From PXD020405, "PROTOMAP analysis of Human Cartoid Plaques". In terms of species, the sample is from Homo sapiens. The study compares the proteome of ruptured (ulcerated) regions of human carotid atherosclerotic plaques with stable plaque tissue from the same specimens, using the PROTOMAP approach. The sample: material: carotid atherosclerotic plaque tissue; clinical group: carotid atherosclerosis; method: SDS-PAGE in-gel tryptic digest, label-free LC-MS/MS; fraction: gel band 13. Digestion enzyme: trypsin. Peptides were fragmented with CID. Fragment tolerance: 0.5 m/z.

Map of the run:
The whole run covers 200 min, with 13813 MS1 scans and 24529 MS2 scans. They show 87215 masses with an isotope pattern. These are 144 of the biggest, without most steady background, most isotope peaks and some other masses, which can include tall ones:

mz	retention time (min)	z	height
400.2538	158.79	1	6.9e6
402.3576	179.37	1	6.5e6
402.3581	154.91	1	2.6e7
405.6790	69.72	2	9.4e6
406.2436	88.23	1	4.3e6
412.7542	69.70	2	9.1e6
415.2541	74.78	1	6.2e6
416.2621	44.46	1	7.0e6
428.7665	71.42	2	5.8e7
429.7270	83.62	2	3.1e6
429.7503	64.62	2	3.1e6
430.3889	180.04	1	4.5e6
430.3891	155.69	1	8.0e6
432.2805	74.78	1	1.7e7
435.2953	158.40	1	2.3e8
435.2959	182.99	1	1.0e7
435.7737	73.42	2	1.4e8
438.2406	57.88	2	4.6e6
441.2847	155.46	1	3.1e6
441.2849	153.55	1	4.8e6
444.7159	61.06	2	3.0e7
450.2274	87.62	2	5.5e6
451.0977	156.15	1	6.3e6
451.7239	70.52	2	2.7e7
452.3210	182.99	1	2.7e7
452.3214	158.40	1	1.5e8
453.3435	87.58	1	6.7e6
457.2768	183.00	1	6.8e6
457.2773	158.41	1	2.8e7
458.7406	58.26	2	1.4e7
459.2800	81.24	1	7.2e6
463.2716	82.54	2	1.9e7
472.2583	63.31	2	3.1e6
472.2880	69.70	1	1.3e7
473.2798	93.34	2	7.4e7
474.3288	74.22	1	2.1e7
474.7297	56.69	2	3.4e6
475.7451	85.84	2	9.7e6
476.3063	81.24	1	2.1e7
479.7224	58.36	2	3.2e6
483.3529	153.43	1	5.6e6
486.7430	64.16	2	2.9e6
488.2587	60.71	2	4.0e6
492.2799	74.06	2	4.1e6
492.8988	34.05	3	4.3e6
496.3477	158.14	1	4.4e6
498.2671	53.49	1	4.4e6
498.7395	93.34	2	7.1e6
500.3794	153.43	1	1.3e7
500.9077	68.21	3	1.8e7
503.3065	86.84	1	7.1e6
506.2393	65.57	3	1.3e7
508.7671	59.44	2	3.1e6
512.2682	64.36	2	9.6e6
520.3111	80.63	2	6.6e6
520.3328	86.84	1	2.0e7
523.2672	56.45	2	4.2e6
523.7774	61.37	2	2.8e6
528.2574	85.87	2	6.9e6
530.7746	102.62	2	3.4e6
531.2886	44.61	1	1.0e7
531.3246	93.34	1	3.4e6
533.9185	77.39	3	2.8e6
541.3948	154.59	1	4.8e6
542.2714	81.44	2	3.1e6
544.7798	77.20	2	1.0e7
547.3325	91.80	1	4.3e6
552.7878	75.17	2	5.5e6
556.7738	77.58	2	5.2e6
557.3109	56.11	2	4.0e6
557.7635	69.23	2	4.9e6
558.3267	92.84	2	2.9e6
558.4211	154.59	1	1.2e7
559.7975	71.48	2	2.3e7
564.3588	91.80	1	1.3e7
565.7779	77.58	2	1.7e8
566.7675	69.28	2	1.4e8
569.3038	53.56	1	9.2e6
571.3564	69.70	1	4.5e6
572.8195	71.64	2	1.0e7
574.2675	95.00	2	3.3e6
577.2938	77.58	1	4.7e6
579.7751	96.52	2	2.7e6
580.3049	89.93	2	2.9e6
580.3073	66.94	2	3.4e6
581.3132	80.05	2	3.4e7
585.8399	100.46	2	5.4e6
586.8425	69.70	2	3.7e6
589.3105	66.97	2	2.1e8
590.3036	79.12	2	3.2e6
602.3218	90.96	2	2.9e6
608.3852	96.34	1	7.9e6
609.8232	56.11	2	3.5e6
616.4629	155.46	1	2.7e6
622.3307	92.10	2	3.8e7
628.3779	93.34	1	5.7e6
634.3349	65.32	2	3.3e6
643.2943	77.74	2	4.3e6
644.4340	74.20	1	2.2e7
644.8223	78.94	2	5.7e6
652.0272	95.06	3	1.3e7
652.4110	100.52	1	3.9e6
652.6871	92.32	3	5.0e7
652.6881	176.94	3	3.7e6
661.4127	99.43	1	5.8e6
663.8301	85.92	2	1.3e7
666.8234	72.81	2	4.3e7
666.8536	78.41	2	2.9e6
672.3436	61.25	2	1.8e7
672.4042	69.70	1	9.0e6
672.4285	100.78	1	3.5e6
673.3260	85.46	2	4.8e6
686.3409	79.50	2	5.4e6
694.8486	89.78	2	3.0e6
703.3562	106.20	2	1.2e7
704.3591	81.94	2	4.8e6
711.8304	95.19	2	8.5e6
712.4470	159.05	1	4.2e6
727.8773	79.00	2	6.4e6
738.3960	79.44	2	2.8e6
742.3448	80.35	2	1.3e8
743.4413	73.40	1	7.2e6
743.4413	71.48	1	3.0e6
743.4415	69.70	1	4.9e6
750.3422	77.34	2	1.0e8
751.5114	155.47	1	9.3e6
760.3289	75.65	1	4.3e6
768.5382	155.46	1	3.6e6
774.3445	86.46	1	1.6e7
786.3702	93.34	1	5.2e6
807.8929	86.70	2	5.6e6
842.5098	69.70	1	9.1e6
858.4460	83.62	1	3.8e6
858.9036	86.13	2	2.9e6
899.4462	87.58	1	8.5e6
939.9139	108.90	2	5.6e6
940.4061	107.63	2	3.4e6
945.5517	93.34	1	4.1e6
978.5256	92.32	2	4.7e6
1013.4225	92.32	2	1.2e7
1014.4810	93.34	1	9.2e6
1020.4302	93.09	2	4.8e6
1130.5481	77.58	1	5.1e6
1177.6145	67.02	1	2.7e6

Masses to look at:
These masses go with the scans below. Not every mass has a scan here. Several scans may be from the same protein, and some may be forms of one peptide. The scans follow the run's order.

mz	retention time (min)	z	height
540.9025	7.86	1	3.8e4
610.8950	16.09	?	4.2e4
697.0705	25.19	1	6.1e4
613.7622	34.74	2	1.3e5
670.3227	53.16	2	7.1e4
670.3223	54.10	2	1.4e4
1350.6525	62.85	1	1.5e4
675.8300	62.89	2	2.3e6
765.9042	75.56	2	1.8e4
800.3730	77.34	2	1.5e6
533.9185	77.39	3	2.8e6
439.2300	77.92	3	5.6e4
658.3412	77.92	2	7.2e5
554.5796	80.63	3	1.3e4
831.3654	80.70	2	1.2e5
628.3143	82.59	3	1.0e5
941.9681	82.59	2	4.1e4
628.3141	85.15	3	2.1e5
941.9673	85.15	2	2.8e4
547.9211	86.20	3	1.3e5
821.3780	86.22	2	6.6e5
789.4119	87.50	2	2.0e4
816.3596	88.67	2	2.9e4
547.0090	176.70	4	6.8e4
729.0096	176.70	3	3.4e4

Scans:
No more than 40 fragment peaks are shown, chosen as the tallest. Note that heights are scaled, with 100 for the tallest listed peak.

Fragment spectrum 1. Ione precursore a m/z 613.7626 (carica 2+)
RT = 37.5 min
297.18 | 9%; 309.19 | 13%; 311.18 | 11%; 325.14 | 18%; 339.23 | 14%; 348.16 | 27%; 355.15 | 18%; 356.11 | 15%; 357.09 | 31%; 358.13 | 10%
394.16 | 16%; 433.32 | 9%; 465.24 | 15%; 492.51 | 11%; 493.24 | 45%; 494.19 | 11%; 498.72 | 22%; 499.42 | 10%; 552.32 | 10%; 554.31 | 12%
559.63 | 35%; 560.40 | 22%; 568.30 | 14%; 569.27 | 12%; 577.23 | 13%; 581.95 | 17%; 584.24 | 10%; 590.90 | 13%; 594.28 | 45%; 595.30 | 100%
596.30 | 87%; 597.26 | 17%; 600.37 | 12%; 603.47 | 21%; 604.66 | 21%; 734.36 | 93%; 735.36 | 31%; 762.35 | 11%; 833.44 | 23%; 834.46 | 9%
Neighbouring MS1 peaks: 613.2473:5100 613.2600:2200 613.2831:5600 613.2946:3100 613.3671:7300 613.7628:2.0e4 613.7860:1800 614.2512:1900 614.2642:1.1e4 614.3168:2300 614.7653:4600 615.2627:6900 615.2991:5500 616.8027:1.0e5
Marked peaks: none made
Sequence: unassigned

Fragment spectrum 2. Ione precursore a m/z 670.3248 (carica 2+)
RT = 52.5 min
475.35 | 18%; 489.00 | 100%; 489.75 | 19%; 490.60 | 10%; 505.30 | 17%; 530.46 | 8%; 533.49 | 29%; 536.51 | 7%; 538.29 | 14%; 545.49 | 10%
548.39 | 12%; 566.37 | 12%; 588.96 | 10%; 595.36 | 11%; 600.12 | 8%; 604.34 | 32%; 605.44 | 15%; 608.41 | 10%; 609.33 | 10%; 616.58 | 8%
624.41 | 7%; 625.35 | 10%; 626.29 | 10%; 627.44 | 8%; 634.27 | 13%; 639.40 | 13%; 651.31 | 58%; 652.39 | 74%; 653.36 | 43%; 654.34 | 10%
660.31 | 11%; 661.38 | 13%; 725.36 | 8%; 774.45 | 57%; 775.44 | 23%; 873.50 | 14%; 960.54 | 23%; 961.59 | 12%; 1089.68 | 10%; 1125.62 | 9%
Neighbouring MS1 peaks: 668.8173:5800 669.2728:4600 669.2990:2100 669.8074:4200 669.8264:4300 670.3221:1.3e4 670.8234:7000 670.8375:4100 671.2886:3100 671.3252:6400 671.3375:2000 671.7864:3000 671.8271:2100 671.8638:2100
Marked peaks: 475.35 y4 | 604.34 y5 | 774.45 y6 | 873.50 y7 | 960.54 y8 | 1089.68 y9 | 545.49 y9++ | 566.37 b5 | 536.51 y9-H2O++ | 538.29 a5 | 661.38 precursor-H2O++ | 605.44 y5 isotope | 775.44 y6 isotope | 961.59 y8 isotope
Sequence: YSESVK(+42.01)EAQEK (fairly high, 90%)

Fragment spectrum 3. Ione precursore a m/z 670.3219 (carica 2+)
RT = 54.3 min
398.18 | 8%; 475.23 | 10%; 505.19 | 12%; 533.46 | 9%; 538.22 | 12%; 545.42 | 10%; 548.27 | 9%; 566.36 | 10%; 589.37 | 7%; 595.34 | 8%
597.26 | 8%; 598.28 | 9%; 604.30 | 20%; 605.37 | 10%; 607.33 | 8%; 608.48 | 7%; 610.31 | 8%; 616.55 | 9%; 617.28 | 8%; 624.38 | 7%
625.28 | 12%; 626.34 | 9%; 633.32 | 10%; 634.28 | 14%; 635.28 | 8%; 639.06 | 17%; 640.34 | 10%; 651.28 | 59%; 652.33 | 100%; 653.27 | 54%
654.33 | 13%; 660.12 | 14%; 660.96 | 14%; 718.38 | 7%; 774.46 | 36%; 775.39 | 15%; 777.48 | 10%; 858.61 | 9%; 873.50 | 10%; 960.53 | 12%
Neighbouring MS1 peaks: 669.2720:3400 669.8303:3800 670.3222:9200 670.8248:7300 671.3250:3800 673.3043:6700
Same precursor as scan 2, but 2 min later. Recurring here: scan 2's b5, y4, y5, y6, y7, y8 and y9++.
Marked peaks: 475.23 y4 | 604.30 y5 | 774.46 y6 | 873.50 y7 | 960.53 y8 | 545.42 y9++ | 566.36 b5 | 597.26 b10++ | 548.27 b5-H2O | 718.38 b6-H2O | 605.37 y5 isotope | 775.39 y6 isotope
Sequence: YSESVK(+42.01)EAQEK (fairly high, 90%)

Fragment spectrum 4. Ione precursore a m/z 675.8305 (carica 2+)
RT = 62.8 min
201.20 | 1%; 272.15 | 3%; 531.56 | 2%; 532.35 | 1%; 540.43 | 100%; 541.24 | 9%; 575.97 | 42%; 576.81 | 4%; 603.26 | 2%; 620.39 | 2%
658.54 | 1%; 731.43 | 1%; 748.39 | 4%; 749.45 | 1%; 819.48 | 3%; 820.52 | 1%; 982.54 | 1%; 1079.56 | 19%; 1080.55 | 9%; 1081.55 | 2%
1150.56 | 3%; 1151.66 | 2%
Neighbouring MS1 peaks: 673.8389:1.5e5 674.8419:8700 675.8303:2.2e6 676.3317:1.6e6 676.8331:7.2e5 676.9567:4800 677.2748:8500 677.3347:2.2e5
Marked peaks: 620.39 y5 | 748.39 y6 | 819.48 y7 | 982.54 y8 | 1079.56 y9 | 540.43 y9++ | 1150.56 y10 | 575.97 y10++ | 201.20 b2 | 272.15 b3 | 749.45 y6 isotope | 820.52 y7 isotope | 1080.55 y9 isotope | 1151.66 y10 isotope
Sequence: SLAPYAQDTQEK (high, 99%)

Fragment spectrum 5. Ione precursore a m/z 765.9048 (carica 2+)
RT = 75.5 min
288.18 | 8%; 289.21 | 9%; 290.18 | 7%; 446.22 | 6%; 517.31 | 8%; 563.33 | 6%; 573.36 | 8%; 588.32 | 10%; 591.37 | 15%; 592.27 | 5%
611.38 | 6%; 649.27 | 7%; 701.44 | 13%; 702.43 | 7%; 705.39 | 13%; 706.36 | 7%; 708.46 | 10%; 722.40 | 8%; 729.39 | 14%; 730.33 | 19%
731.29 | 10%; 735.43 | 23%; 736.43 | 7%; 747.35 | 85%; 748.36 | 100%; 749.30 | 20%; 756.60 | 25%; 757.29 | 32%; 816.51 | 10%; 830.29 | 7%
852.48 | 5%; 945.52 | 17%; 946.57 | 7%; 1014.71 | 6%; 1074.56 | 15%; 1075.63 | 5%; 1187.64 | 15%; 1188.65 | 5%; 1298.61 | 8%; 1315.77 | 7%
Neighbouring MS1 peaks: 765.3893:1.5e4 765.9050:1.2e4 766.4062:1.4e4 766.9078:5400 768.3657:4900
Marked peaks: 446.22 y3 | 517.31 y4 | 588.32 y5 | 701.44 y6 | 816.51 y7 | 945.52 y8 | 1074.56 y9 | 1187.64 y10 | 1315.77 y11 | 722.40 y12++ | 830.29 b7 | 1014.71 b9 | 1298.61 y11-NH3 | 757.29 precursor-H2O++ | 702.43 y6 isotope | 946.57 y8 isotope | 1075.63 y9 isotope | 1188.65 y10 isotope
Sequence: SKQLEEDIAAK(+42.01)EK (fairly high, 85%); else SKQLEEDIAAKEK(+42.01) (very low, 5%)
Positional isomers that this scan does not fully resolve.

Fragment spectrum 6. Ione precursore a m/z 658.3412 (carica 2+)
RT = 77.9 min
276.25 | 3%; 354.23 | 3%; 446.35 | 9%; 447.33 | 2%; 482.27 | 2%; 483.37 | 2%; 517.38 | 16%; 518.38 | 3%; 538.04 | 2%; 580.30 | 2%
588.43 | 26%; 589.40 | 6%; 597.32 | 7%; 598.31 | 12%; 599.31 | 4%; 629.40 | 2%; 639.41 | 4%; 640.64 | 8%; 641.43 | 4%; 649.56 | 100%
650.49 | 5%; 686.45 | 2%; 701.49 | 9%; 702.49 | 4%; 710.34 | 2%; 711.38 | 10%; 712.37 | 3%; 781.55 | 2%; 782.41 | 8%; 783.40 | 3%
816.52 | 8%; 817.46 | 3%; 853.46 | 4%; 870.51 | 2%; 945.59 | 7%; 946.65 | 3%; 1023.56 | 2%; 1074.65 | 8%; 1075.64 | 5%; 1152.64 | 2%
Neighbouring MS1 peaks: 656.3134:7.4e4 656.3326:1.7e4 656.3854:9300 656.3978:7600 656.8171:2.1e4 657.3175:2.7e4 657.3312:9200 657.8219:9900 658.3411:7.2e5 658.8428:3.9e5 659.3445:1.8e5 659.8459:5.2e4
Relative to scan 5, this peptide measures about 215.13 Da lighter. The peaks in common include scan 5's y3, y4, y5, y6, y7, y8 and y9.
Marked peaks: 276.25 y2 | 446.35 y3 | 517.38 y4 | 588.43 y5 | 701.49 y6 | 816.52 y7 | 945.59 y8 | 1074.65 y9 | 870.51 b8 | 354.23 b3-NH3 | 482.27 b4-H2O | 597.32 b5-H2O | 598.31 b5-NH3 | 710.34 b6-H2O | 711.38 b6-NH3 | 781.55 b7-H2O | 782.41 b7-NH3 | 853.46 b8-NH3 | 1023.56 b9-NH3 | 1152.64 b10-NH3 | 649.56 precursor-H2O++ | 447.33 y3 isotope | 518.38 y4 isotope | 589.40 y5 isotope | 599.31 b5-NH3 isotope | 702.49 y6 isotope | 712.37 b6-NH3 isotope | 783.40 b7-NH3 isotope | 817.46 y7 isotope | 946.65 y8 isotope | 1075.64 y9 isotope
Sequence: QLEEDIAAK(+42.01)EK (fairly high, 90%)

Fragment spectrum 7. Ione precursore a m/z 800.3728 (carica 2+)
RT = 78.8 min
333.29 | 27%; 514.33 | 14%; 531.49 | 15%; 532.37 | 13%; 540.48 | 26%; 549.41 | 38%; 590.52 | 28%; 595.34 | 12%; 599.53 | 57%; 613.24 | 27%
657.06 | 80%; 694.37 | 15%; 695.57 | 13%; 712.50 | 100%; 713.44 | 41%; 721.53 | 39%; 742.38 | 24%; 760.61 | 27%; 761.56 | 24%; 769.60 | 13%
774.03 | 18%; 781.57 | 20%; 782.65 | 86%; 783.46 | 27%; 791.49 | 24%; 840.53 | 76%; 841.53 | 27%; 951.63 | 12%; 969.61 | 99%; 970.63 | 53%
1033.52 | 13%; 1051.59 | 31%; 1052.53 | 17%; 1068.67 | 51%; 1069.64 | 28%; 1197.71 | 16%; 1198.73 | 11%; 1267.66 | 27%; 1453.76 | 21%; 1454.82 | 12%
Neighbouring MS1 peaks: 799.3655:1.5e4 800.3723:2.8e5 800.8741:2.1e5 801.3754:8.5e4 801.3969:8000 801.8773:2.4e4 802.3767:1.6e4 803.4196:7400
Marked peaks: 333.29 y3 | 549.41 y5 | 712.50 y6 | 840.53 y7 | 969.61 y8 | 1068.67 y9 | 1197.71 y10 | 599.53 y10++ | 657.06 y11++ | 721.53 y12++ | 1051.59 b9 | 1267.66 b11 | 1453.76 b13 | 694.37 y6-H2O | 951.63 y8-H2O | 590.52 y10-H2O++ | 514.33 b5-H2O | 613.24 b6-H2O | 742.38 b7-H2O | 1033.52 b9-H2O | 791.49 precursor-H2O++ | 713.44 y6 isotope | 841.53 y7 isotope | 970.63 y8 isotope | 1052.53 b9 isotope | 1069.64 y9 isotope | 1198.73 y10 isotope | 1454.82 b13 isotope
Sequence: GTEDEVEKYSESVK (high, 99%)

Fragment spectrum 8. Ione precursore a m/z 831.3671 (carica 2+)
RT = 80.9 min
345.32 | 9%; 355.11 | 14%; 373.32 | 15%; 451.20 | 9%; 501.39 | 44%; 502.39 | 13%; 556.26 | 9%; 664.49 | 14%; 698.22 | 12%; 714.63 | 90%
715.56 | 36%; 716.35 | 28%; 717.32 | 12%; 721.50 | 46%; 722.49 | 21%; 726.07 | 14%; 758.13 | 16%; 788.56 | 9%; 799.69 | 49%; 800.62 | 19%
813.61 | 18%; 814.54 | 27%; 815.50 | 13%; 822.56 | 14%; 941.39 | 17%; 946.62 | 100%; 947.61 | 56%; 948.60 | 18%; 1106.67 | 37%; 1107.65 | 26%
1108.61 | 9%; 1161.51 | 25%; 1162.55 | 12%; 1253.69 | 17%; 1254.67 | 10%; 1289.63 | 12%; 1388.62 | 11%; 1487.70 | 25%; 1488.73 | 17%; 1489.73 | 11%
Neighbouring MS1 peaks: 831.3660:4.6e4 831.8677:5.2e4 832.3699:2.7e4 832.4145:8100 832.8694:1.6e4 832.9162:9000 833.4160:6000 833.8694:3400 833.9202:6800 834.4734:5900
Marked peaks: 373.32 y3 | 501.39 y4 | 664.49 y5 | 721.50 y6 | 946.62 y8 | 1106.67 y9 | 1253.69 y10 | 714.63 y11++ | 758.13 y12++ | 556.26 b4 | 716.35 b5 | 941.39 b7 | 1161.51 b9 | 1289.63 b10 | 1388.62 b11 | 1487.70 b12 | 698.22 b5-H2O | 822.56 precursor-H2O++ | 502.39 y4 isotope | 717.32 b5 isotope | 722.49 y6 isotope | 947.61 y8 isotope | 1107.65 y9 isotope | 1162.55 b9 isotope | 1254.67 y10 isotope | 1488.73 b12 isotope
Sequence: FSC(+71.04)M(+15.99)C(+57.02)PQGYQVVR (fairly high, 90%)

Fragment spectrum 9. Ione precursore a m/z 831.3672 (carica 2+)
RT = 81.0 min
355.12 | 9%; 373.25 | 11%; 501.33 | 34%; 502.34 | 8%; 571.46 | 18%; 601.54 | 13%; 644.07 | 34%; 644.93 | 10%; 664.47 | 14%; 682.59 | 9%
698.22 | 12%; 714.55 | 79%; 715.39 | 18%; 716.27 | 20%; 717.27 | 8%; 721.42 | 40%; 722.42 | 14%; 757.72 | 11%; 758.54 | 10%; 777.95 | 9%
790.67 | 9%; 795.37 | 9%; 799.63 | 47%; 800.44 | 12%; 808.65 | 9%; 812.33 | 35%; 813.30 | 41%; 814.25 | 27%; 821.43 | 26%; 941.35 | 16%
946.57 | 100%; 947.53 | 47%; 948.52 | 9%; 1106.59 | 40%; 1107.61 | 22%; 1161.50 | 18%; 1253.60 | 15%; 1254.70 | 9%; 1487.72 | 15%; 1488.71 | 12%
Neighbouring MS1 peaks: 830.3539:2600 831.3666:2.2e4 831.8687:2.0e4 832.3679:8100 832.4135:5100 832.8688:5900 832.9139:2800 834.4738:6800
Same precursor as scan 8 and at about the same time. Recurring here: scan 8's y3, y4, y5, y6, y8, y9, y10 and y11++.
Marked peaks: 373.25 y3 | 501.33 y4 | 664.47 y5 | 721.42 y6 | 946.57 y8 | 1106.59 y9 | 1253.60 y10 | 714.55 y11++ | 716.27 b5 | 813.30 b6 | 941.35 b7 | 1161.50 b9 | 1487.72 b12 | 698.22 b5-H2O | 795.37 b6-H2O | 502.34 y4 isotope | 717.27 b5 isotope | 722.42 y6 isotope | 814.25 b6 isotope | 947.53 y8 isotope | 1107.61 y9 isotope | 1254.70 y10 isotope | 1488.71 b12 isotope
Sequence: FSC(+71.04)M(+15.99)C(+57.02)PQGYQVVR (fairly high, 90%)

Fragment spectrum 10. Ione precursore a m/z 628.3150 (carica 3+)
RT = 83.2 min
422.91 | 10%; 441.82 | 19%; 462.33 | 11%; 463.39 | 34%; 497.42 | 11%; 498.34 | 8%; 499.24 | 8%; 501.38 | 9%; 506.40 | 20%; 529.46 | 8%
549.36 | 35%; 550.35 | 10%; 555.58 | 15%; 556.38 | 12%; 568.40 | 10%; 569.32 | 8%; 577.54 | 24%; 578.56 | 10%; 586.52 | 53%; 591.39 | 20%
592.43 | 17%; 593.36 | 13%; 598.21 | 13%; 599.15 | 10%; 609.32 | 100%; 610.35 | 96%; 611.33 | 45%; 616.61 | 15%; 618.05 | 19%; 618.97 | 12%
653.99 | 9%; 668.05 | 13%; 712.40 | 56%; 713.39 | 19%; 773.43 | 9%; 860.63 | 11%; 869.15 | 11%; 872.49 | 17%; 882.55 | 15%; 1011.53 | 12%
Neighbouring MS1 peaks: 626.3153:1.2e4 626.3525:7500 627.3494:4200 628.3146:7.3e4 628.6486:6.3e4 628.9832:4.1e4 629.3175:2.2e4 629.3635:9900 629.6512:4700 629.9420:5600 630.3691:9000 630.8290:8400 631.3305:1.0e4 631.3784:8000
Marked peaks: 462.33 y4 | 549.36 y5 | 712.40 y6 | 882.55 y7 | 441.82 y7++ | 1011.53 y8 | 506.40 y8++ | 773.43 b7 | 872.49 b8 | 586.52 b10++ | 668.05 b11++ | 869.15 b15++ | 501.38 b9++ or a5 | 550.35 y5 isotope | 713.39 y6 isotope
Sequence: LKGTEDEVEK(+42.01)YSESVK (fairly high, 90%)

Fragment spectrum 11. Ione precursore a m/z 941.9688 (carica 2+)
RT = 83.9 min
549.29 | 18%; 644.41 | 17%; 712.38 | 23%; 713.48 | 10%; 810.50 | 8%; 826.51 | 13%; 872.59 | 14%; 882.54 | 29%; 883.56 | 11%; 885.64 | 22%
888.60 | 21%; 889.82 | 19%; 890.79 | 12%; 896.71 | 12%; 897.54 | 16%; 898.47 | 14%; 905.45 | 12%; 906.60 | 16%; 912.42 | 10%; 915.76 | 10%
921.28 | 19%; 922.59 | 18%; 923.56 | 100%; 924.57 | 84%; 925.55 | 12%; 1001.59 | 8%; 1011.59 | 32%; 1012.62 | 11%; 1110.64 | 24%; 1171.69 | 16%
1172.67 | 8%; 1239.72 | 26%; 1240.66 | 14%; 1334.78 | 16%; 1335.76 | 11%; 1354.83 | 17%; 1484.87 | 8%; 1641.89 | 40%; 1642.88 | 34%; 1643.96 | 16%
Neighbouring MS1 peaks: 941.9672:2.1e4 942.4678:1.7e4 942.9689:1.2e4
Same neutral mass as scan 10, at another charge. Recurring here: scan 10's b8, y5, y6, y7 and y8.
Marked peaks: 549.29 y5 | 712.38 y6 | 882.54 y7 | 1011.59 y8 | 1110.64 y9 | 1239.72 y10 | 1354.83 y11 | 1641.89 y14 | 885.64 y15++ | 644.41 b6 | 872.59 b8 | 1001.59 b9 | 1171.69 b10 | 1334.78 b11 | 713.48 y6 isotope | 883.56 y7 isotope | 1012.62 y8 isotope | 1172.67 b10 isotope | 1240.66 y10 isotope | 1335.76 b11 isotope | 1642.88 y14 isotope
Sequence: LKGTEDEVEK(+42.01)YSESVK (fairly high, 90%)

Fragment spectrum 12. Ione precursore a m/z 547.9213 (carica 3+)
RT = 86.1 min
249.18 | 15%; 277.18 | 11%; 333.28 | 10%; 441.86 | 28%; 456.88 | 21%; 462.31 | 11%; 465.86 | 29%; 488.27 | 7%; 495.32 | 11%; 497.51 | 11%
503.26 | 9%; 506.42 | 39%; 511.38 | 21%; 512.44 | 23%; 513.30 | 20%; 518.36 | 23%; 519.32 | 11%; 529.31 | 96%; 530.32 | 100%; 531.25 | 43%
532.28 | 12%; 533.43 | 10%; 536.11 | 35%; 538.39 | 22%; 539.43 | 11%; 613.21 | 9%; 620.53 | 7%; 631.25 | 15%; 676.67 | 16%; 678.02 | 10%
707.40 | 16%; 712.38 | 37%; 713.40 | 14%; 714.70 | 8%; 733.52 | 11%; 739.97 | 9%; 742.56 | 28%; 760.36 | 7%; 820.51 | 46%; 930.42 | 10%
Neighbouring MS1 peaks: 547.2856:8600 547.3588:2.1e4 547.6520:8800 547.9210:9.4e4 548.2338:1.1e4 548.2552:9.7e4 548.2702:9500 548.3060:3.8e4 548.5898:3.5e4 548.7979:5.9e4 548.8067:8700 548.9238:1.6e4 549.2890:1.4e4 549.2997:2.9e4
Relative to scan 7, the neutral mass is about 42.01 Da heavier. Recurring here: scan 7's y3 and y6. Shifted by that mass, divided by the ion's charge: scan 7's y10++ to 620.53, y11++ to 678.02, y12++ to 742.56.
Marked peaks: 333.28 y3 | 462.31 y4 | 712.38 y6 | 441.86 y7++ | 506.42 y8++ | 620.53 y10++ | 678.02 y11++ | 742.56 y12++ | 529.31 y13+++ | 631.25 b6 | 760.36 b7 | 930.42 b8 | 465.86 b8++ | 613.21 b6-H2O | 456.88 b8-H2O++ | 538.39 b9-H2O++ | 713.40 y6 isotope
Sequence: GTEDEVEK(+42.01)YSESVK (fairly high, 90%)

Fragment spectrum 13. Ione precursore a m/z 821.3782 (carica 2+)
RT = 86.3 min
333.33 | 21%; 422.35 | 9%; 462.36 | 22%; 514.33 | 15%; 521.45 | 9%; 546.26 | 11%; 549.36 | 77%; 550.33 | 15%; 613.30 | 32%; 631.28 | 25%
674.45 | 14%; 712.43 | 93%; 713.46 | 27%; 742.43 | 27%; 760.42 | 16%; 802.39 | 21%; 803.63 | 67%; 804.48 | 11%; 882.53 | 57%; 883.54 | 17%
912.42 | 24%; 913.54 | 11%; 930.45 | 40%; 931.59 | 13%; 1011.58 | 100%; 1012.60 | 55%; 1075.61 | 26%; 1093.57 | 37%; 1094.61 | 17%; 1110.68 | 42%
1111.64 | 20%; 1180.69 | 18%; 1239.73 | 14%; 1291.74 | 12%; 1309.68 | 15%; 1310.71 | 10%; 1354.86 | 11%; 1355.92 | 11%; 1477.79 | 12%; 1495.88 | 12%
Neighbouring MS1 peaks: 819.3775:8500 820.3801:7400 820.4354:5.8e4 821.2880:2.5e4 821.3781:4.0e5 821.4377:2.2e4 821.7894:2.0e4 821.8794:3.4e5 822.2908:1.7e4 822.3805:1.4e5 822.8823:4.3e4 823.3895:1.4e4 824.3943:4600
Same neutral mass as scan 12, at another charge and at about the same time. The peaks in common include scan 12's b6, b7, b8, y3, y4 and y6.
Marked peaks: 333.33 y3 | 462.36 y4 | 549.36 y5 | 712.43 y6 | 882.53 y7 | 1011.58 y8 | 1110.68 y9 | 1239.73 y10 | 1354.86 y11 | 631.28 b6 | 760.42 b7 | 930.45 b8 | 1093.57 b9 | 1180.69 b10 | 1309.68 b11 | 1495.88 b13 | 514.33 b5-H2O | 613.30 b6-H2O | 912.42 b8-H2O | 1075.61 b9-H2O | 1477.79 b13-H2O | 742.43 b7-H2O or y12++ | 550.33 y5 isotope | 713.46 y6 isotope | 883.54 y7 isotope | 913.54 b8-H2O isotope | 931.59 b8 isotope | 1012.60 y8 isotope | 1094.61 b9 isotope | 1111.64 y9 isotope | 1310.71 b11 isotope | 1355.92 y11 isotope
Sequence: GTEDEVEK(+42.01)YSESVK (fairly high, 90%)

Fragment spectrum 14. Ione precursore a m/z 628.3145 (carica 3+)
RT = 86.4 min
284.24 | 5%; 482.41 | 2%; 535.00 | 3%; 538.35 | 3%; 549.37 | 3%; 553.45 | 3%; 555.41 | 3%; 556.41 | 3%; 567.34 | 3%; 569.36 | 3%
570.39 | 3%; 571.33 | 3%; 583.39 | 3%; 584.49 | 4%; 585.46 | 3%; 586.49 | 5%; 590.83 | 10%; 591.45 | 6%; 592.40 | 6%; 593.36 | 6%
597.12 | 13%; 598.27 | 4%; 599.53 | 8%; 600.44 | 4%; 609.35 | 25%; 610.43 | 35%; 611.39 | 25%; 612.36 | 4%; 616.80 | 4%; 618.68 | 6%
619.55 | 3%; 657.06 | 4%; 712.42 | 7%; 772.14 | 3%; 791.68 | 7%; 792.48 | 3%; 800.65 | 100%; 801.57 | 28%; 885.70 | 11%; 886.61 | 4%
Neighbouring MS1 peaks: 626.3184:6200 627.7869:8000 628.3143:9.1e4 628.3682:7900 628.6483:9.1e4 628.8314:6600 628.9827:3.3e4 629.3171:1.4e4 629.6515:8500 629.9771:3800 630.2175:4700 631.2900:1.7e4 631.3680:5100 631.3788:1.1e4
Compared with scan 7, this peptide measures about 283.19 Da heavier. Shared peaks include scan 7's y5, y10++ and y11++.
Marked peaks: 549.37 y5 | 535.00 y9++ | 599.53 y10++ | 657.06 y11++ | 800.65 y14++ | 885.70 y15++ | 284.24 b2 | 586.49 b10++
Sequence: LK(+42.01)GTEDEVEKYSESVK (fairly high, 90%)

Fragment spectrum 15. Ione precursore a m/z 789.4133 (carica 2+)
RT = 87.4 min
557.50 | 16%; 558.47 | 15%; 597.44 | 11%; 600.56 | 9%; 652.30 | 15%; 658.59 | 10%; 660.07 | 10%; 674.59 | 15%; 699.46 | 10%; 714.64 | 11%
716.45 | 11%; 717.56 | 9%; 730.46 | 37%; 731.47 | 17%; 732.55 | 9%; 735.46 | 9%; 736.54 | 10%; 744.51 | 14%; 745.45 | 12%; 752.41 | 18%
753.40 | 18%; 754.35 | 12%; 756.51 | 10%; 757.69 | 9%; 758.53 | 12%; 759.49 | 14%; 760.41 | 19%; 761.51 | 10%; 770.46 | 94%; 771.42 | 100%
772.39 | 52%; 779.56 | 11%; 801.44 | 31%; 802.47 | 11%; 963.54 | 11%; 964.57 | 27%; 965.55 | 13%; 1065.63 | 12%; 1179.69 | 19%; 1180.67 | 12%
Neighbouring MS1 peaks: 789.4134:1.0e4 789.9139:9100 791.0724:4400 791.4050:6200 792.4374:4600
Marked peaks: 558.47 y4 | 730.46 y6 | 801.44 y7 | 964.57 y8 | 1065.63 y9 | 1179.69 y10 | 597.44 b6-NH3 | 759.49 b7-H2O | 760.41 b7-NH3 | 731.47 y6 isotope | 761.51 b7-NH3 isotope | 802.47 y7 isotope | 965.55 y8 isotope | 1180.67 y10 isotope
Sequence: LGEVNTYAGDLQK(+42.01)K (medium, 70%); else LGEVNTYAGDLQKK(+42.01) (very low, 20%)
Positional isomers that this scan does not fully resolve.

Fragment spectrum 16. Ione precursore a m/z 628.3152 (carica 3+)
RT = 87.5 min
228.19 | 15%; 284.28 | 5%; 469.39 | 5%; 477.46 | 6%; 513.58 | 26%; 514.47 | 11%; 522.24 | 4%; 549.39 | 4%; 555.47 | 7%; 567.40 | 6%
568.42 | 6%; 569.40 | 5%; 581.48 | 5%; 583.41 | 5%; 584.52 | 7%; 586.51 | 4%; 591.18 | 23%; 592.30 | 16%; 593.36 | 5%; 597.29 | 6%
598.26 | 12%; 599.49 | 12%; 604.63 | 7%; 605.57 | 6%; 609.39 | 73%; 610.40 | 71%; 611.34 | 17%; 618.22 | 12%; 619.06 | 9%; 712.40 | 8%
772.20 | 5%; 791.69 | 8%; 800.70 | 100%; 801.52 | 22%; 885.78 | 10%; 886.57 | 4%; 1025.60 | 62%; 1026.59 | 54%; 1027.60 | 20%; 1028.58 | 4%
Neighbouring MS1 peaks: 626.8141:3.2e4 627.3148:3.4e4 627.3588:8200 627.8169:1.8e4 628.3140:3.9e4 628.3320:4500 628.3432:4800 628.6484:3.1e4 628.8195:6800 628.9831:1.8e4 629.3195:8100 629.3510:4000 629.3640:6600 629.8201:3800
Marked peaks: 549.39 y5 | 712.40 y6 | 772.20 y13++ | 800.70 y14++ | 885.78 y15++ | 284.28 b2 | 522.24 b9++ | 586.51 b10++ | 228.19 y2-H2O
Sequence: LK(+42.01)GTEDEVEKYSESVK (low, 40%)

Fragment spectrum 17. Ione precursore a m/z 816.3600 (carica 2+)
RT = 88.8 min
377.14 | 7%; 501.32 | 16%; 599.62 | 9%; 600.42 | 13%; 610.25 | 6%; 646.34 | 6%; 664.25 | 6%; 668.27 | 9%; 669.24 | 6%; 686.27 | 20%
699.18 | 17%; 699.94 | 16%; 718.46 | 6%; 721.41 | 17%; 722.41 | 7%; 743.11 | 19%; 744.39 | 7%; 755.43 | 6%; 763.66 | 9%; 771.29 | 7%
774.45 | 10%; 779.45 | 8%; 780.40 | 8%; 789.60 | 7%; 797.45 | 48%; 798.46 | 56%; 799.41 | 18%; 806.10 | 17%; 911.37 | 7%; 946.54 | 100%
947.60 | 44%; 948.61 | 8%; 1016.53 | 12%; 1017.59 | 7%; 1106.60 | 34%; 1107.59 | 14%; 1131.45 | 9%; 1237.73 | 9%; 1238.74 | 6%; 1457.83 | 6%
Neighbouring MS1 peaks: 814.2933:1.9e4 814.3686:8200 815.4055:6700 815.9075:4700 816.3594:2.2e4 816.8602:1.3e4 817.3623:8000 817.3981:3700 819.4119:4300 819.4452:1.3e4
Against scan 8, the neutral mass is about 30.01 Da lighter. Recurring here: that scan's y4, y6, y8 and y9. Moved by the same mass, divided by the ion's charge: that scan's b5 to 686.27, b7 to 911.37, b9 to 1131.45, b12 to 1457.83, y12++ to 743.11.
Marked peaks: 501.32 y4 | 721.41 y6 | 946.54 y8 | 1106.60 y9 | 1237.73 y10 | 743.11 y12++ | 686.27 b5 | 911.37 b7 | 1131.45 b9 | 1457.83 b12 | 646.34 y5-H2O | 377.14 b3-H2O | 668.27 b5-H2O | 755.43 a6 | 722.41 y6 isotope | 947.60 y8 isotope | 1107.59 y9 isotope | 1238.74 y10 isotope
Sequence: FSC(+57.02)MC(+57.02)PQGYQVVR (high, 99%)

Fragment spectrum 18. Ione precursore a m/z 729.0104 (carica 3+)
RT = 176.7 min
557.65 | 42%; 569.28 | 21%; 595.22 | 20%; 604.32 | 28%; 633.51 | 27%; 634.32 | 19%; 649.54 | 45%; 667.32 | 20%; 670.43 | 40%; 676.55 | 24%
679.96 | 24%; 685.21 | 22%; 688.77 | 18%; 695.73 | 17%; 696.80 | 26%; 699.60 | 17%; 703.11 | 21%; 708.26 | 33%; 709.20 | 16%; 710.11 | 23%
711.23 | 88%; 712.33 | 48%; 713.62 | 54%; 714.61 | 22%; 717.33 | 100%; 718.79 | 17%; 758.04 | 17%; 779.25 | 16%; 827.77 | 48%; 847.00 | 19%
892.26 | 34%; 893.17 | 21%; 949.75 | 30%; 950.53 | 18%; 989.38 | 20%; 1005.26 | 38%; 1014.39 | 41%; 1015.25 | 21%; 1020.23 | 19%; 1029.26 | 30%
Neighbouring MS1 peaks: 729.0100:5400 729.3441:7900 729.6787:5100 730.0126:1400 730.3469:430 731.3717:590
Compared with scan 7, the neutral mass is about 585.28 Da heavier. Shifted by that mass, divided by the ion's charge: that scan's y10++ to 892.26 (y15++ here), y11++ to 949.75 (y16++ here), y12++ to 1014.39 (y17++ here).
Marked peaks: 604.32 y5 | 649.54 y11++ | 713.62 y12++ | 827.77 y14++ | 892.26 y15++ | 949.75 y16++ | 1014.39 y17++ | 676.55 y17+++ | 1020.23 b18++ | 847.00 b15-H2O++
Sequence: GTEDEVEKYSESVKEAQEK (high, 99%)

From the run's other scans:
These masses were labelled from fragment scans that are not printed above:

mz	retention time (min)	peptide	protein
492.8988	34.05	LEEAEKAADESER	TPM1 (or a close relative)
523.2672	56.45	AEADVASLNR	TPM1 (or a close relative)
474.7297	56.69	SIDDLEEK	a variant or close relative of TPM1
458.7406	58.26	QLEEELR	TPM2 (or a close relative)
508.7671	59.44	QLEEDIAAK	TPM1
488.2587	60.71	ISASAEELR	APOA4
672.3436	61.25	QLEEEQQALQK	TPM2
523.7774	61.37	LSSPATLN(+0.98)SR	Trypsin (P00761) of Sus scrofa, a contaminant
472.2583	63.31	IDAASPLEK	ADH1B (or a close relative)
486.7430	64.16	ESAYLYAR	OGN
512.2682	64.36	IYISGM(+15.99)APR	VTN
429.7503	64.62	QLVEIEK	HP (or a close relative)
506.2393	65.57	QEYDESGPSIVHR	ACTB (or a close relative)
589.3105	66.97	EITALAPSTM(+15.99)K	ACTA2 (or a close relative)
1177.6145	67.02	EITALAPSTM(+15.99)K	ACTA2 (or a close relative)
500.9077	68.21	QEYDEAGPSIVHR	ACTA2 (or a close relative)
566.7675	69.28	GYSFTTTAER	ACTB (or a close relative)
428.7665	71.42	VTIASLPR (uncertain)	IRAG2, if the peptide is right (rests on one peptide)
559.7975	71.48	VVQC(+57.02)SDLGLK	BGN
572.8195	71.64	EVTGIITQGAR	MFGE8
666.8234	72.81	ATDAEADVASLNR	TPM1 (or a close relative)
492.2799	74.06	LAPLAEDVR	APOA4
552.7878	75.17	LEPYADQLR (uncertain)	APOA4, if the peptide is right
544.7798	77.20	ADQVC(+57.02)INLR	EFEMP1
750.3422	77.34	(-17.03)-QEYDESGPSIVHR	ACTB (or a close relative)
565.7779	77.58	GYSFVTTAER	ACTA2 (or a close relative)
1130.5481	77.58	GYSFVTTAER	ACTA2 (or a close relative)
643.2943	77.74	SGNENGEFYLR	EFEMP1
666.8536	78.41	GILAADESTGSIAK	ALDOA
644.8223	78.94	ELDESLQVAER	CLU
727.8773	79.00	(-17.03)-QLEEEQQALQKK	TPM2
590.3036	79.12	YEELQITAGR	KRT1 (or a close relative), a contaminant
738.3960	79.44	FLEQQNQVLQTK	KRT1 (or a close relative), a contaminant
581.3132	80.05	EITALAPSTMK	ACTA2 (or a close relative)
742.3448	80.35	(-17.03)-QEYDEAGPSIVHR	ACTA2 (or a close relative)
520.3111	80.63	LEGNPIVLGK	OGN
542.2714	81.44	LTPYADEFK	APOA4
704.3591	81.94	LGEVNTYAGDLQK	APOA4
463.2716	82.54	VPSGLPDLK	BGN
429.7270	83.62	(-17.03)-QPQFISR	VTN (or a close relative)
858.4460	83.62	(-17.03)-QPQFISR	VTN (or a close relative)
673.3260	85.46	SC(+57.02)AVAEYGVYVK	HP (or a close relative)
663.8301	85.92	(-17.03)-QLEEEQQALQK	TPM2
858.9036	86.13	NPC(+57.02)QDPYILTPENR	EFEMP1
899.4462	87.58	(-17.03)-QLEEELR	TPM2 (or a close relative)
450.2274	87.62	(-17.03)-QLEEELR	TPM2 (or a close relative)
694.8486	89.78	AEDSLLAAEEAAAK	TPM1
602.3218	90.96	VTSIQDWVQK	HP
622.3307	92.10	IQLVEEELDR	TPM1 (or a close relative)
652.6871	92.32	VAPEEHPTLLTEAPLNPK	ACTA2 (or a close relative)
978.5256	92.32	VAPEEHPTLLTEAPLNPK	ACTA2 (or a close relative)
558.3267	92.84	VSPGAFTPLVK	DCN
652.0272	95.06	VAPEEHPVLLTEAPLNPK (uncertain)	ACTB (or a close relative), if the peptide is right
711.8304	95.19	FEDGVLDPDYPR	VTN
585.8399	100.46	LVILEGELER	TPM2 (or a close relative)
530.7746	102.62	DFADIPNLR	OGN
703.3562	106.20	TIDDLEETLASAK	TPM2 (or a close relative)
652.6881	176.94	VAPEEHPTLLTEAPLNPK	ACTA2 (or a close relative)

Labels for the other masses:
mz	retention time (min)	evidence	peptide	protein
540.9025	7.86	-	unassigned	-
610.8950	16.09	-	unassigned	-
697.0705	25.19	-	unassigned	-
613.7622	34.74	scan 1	unassigned	-
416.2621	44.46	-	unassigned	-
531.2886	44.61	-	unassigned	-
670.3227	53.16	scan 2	YSESVK(+42.01)EAQEK	TPM2
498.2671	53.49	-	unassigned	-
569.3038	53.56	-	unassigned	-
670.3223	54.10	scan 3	YSESVK(+42.01)EAQEK	TPM2
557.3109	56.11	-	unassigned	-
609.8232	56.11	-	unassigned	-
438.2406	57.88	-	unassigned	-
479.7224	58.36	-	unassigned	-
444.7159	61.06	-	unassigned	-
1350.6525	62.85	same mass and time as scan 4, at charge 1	SLAPYAQDTQEK	APOA4
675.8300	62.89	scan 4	SLAPYAQDTQEK	APOA4
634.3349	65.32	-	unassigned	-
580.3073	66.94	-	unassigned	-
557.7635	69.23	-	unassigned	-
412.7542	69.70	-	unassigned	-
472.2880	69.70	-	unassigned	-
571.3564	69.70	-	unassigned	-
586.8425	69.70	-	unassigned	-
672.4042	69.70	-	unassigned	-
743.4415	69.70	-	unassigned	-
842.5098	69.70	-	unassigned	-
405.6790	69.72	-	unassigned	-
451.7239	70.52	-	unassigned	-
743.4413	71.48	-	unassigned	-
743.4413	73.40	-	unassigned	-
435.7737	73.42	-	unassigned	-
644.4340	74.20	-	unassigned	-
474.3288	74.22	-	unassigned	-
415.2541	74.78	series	probably a PEG-type polymer or detergent, in a series 44.026 Da apart in neutral mass	-
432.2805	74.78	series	probably a PEG-type polymer or detergent, in a series 44.026 Da apart in neutral mass	-
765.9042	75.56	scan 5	SKQLEEDIAAK(+42.01)EK (site uncertain)	TPM1
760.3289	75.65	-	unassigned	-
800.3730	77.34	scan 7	GTEDEVEKYSESVK	TPM2
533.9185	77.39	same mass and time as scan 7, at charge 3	GTEDEVEKYSESVK	TPM2
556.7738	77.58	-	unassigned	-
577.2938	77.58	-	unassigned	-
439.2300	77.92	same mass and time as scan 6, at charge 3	QLEEDIAAK(+42.01)EK	TPM1
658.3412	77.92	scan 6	QLEEDIAAK(+42.01)EK	TPM1
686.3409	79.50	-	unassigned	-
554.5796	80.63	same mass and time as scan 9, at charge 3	FSC(+71.04)M(+15.99)C(+57.02)PQGYQVVR	EFEMP1
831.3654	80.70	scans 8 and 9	FSC(+71.04)M(+15.99)C(+57.02)PQGYQVVR	EFEMP1
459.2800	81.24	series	probably a PEG-type polymer or detergent, in a series 44.026 Da apart in neutral mass	-
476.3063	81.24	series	probably a PEG-type polymer or detergent, in a series 44.026 Da apart in neutral mass	-
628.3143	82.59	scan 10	LKGTEDEVEK(+42.01)YSESVK	TPM2
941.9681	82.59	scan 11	LKGTEDEVEK(+42.01)YSESVK	TPM2
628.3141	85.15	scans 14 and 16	LK(+42.01)GTEDEVEKYSESVK	TPM2
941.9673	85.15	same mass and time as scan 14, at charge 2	LK(+42.01)GTEDEVEKYSESVK	TPM2
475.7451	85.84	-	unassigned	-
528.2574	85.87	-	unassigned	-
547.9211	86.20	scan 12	GTEDEVEK(+42.01)YSESVK	TPM2
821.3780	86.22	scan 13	GTEDEVEK(+42.01)YSESVK	TPM2
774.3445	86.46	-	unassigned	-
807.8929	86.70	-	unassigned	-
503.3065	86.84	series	probably a PEG-type polymer or detergent, in a series 44.026 Da apart in neutral mass	-
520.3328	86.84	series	probably a PEG-type polymer or detergent, in a series 44.026 Da apart in neutral mass	-
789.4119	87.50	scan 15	LGEVNTYAGDLQK(+42.01)K (site uncertain)	APOA4
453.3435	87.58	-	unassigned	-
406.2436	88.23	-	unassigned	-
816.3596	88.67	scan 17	FSC(+57.02)MC(+57.02)PQGYQVVR	EFEMP1
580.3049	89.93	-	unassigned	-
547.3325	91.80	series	probably a PEG-type polymer or detergent, in a series 44.026 Da apart in neutral mass	-
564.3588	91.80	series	probably a PEG-type polymer or detergent, in a series 44.026 Da apart in neutral mass	-
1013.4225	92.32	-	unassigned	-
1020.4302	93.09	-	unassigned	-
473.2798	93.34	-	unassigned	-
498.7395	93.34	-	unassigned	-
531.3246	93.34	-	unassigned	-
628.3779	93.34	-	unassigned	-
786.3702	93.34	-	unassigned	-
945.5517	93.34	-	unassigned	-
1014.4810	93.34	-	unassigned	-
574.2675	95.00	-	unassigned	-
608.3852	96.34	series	probably a PEG-type polymer or detergent, in a series 44.026 Da apart in neutral mass	-
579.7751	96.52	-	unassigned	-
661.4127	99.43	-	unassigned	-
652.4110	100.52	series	probably a PEG-type polymer or detergent, in a series 44.026 Da apart in neutral mass	-
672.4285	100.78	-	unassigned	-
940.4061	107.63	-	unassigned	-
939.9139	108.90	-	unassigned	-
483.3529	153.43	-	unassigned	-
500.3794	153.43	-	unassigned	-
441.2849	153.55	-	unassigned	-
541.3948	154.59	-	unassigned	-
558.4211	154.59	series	probably a PEG-type polymer or detergent, in a series 44.026 Da apart in neutral mass	-
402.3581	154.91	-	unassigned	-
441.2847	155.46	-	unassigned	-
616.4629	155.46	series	probably a PEG-type polymer or detergent, in a series 44.026 Da apart in neutral mass	-
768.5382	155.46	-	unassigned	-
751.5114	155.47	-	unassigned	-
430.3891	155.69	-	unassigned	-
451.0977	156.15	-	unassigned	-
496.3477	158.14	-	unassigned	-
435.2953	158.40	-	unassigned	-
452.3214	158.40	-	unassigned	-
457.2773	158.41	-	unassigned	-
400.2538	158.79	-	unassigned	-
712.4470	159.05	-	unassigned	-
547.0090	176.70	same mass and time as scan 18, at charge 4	GTEDEVEKYSESVKEAQEK	TPM2
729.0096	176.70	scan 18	GTEDEVEKYSESVKEAQEK	TPM2
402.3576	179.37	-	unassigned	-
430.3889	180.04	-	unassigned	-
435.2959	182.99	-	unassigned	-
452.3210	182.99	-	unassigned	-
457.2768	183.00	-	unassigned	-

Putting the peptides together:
- Scans 2, 3, 7, 10, 11, 12, 13, 14 and 18: 4 peptides of Tropomyosin beta chain (TPM2, P07951). These scans cover residues 50-70 of its 284 residues. Scan 16 may belong here too.
- Scans 4 and 15: 2 peptides of Apolipoprotein A-IV (APOA4, P06727). These scans cover residues 66-79 and 222-233 of its 396 residues.
- Scans 5 and 6: 2 peptides of Isoform 6 of Tropomyosin alpha-1 chain (TPM1, P09493-6). These scans cover residues 36-48 of its 284 residues.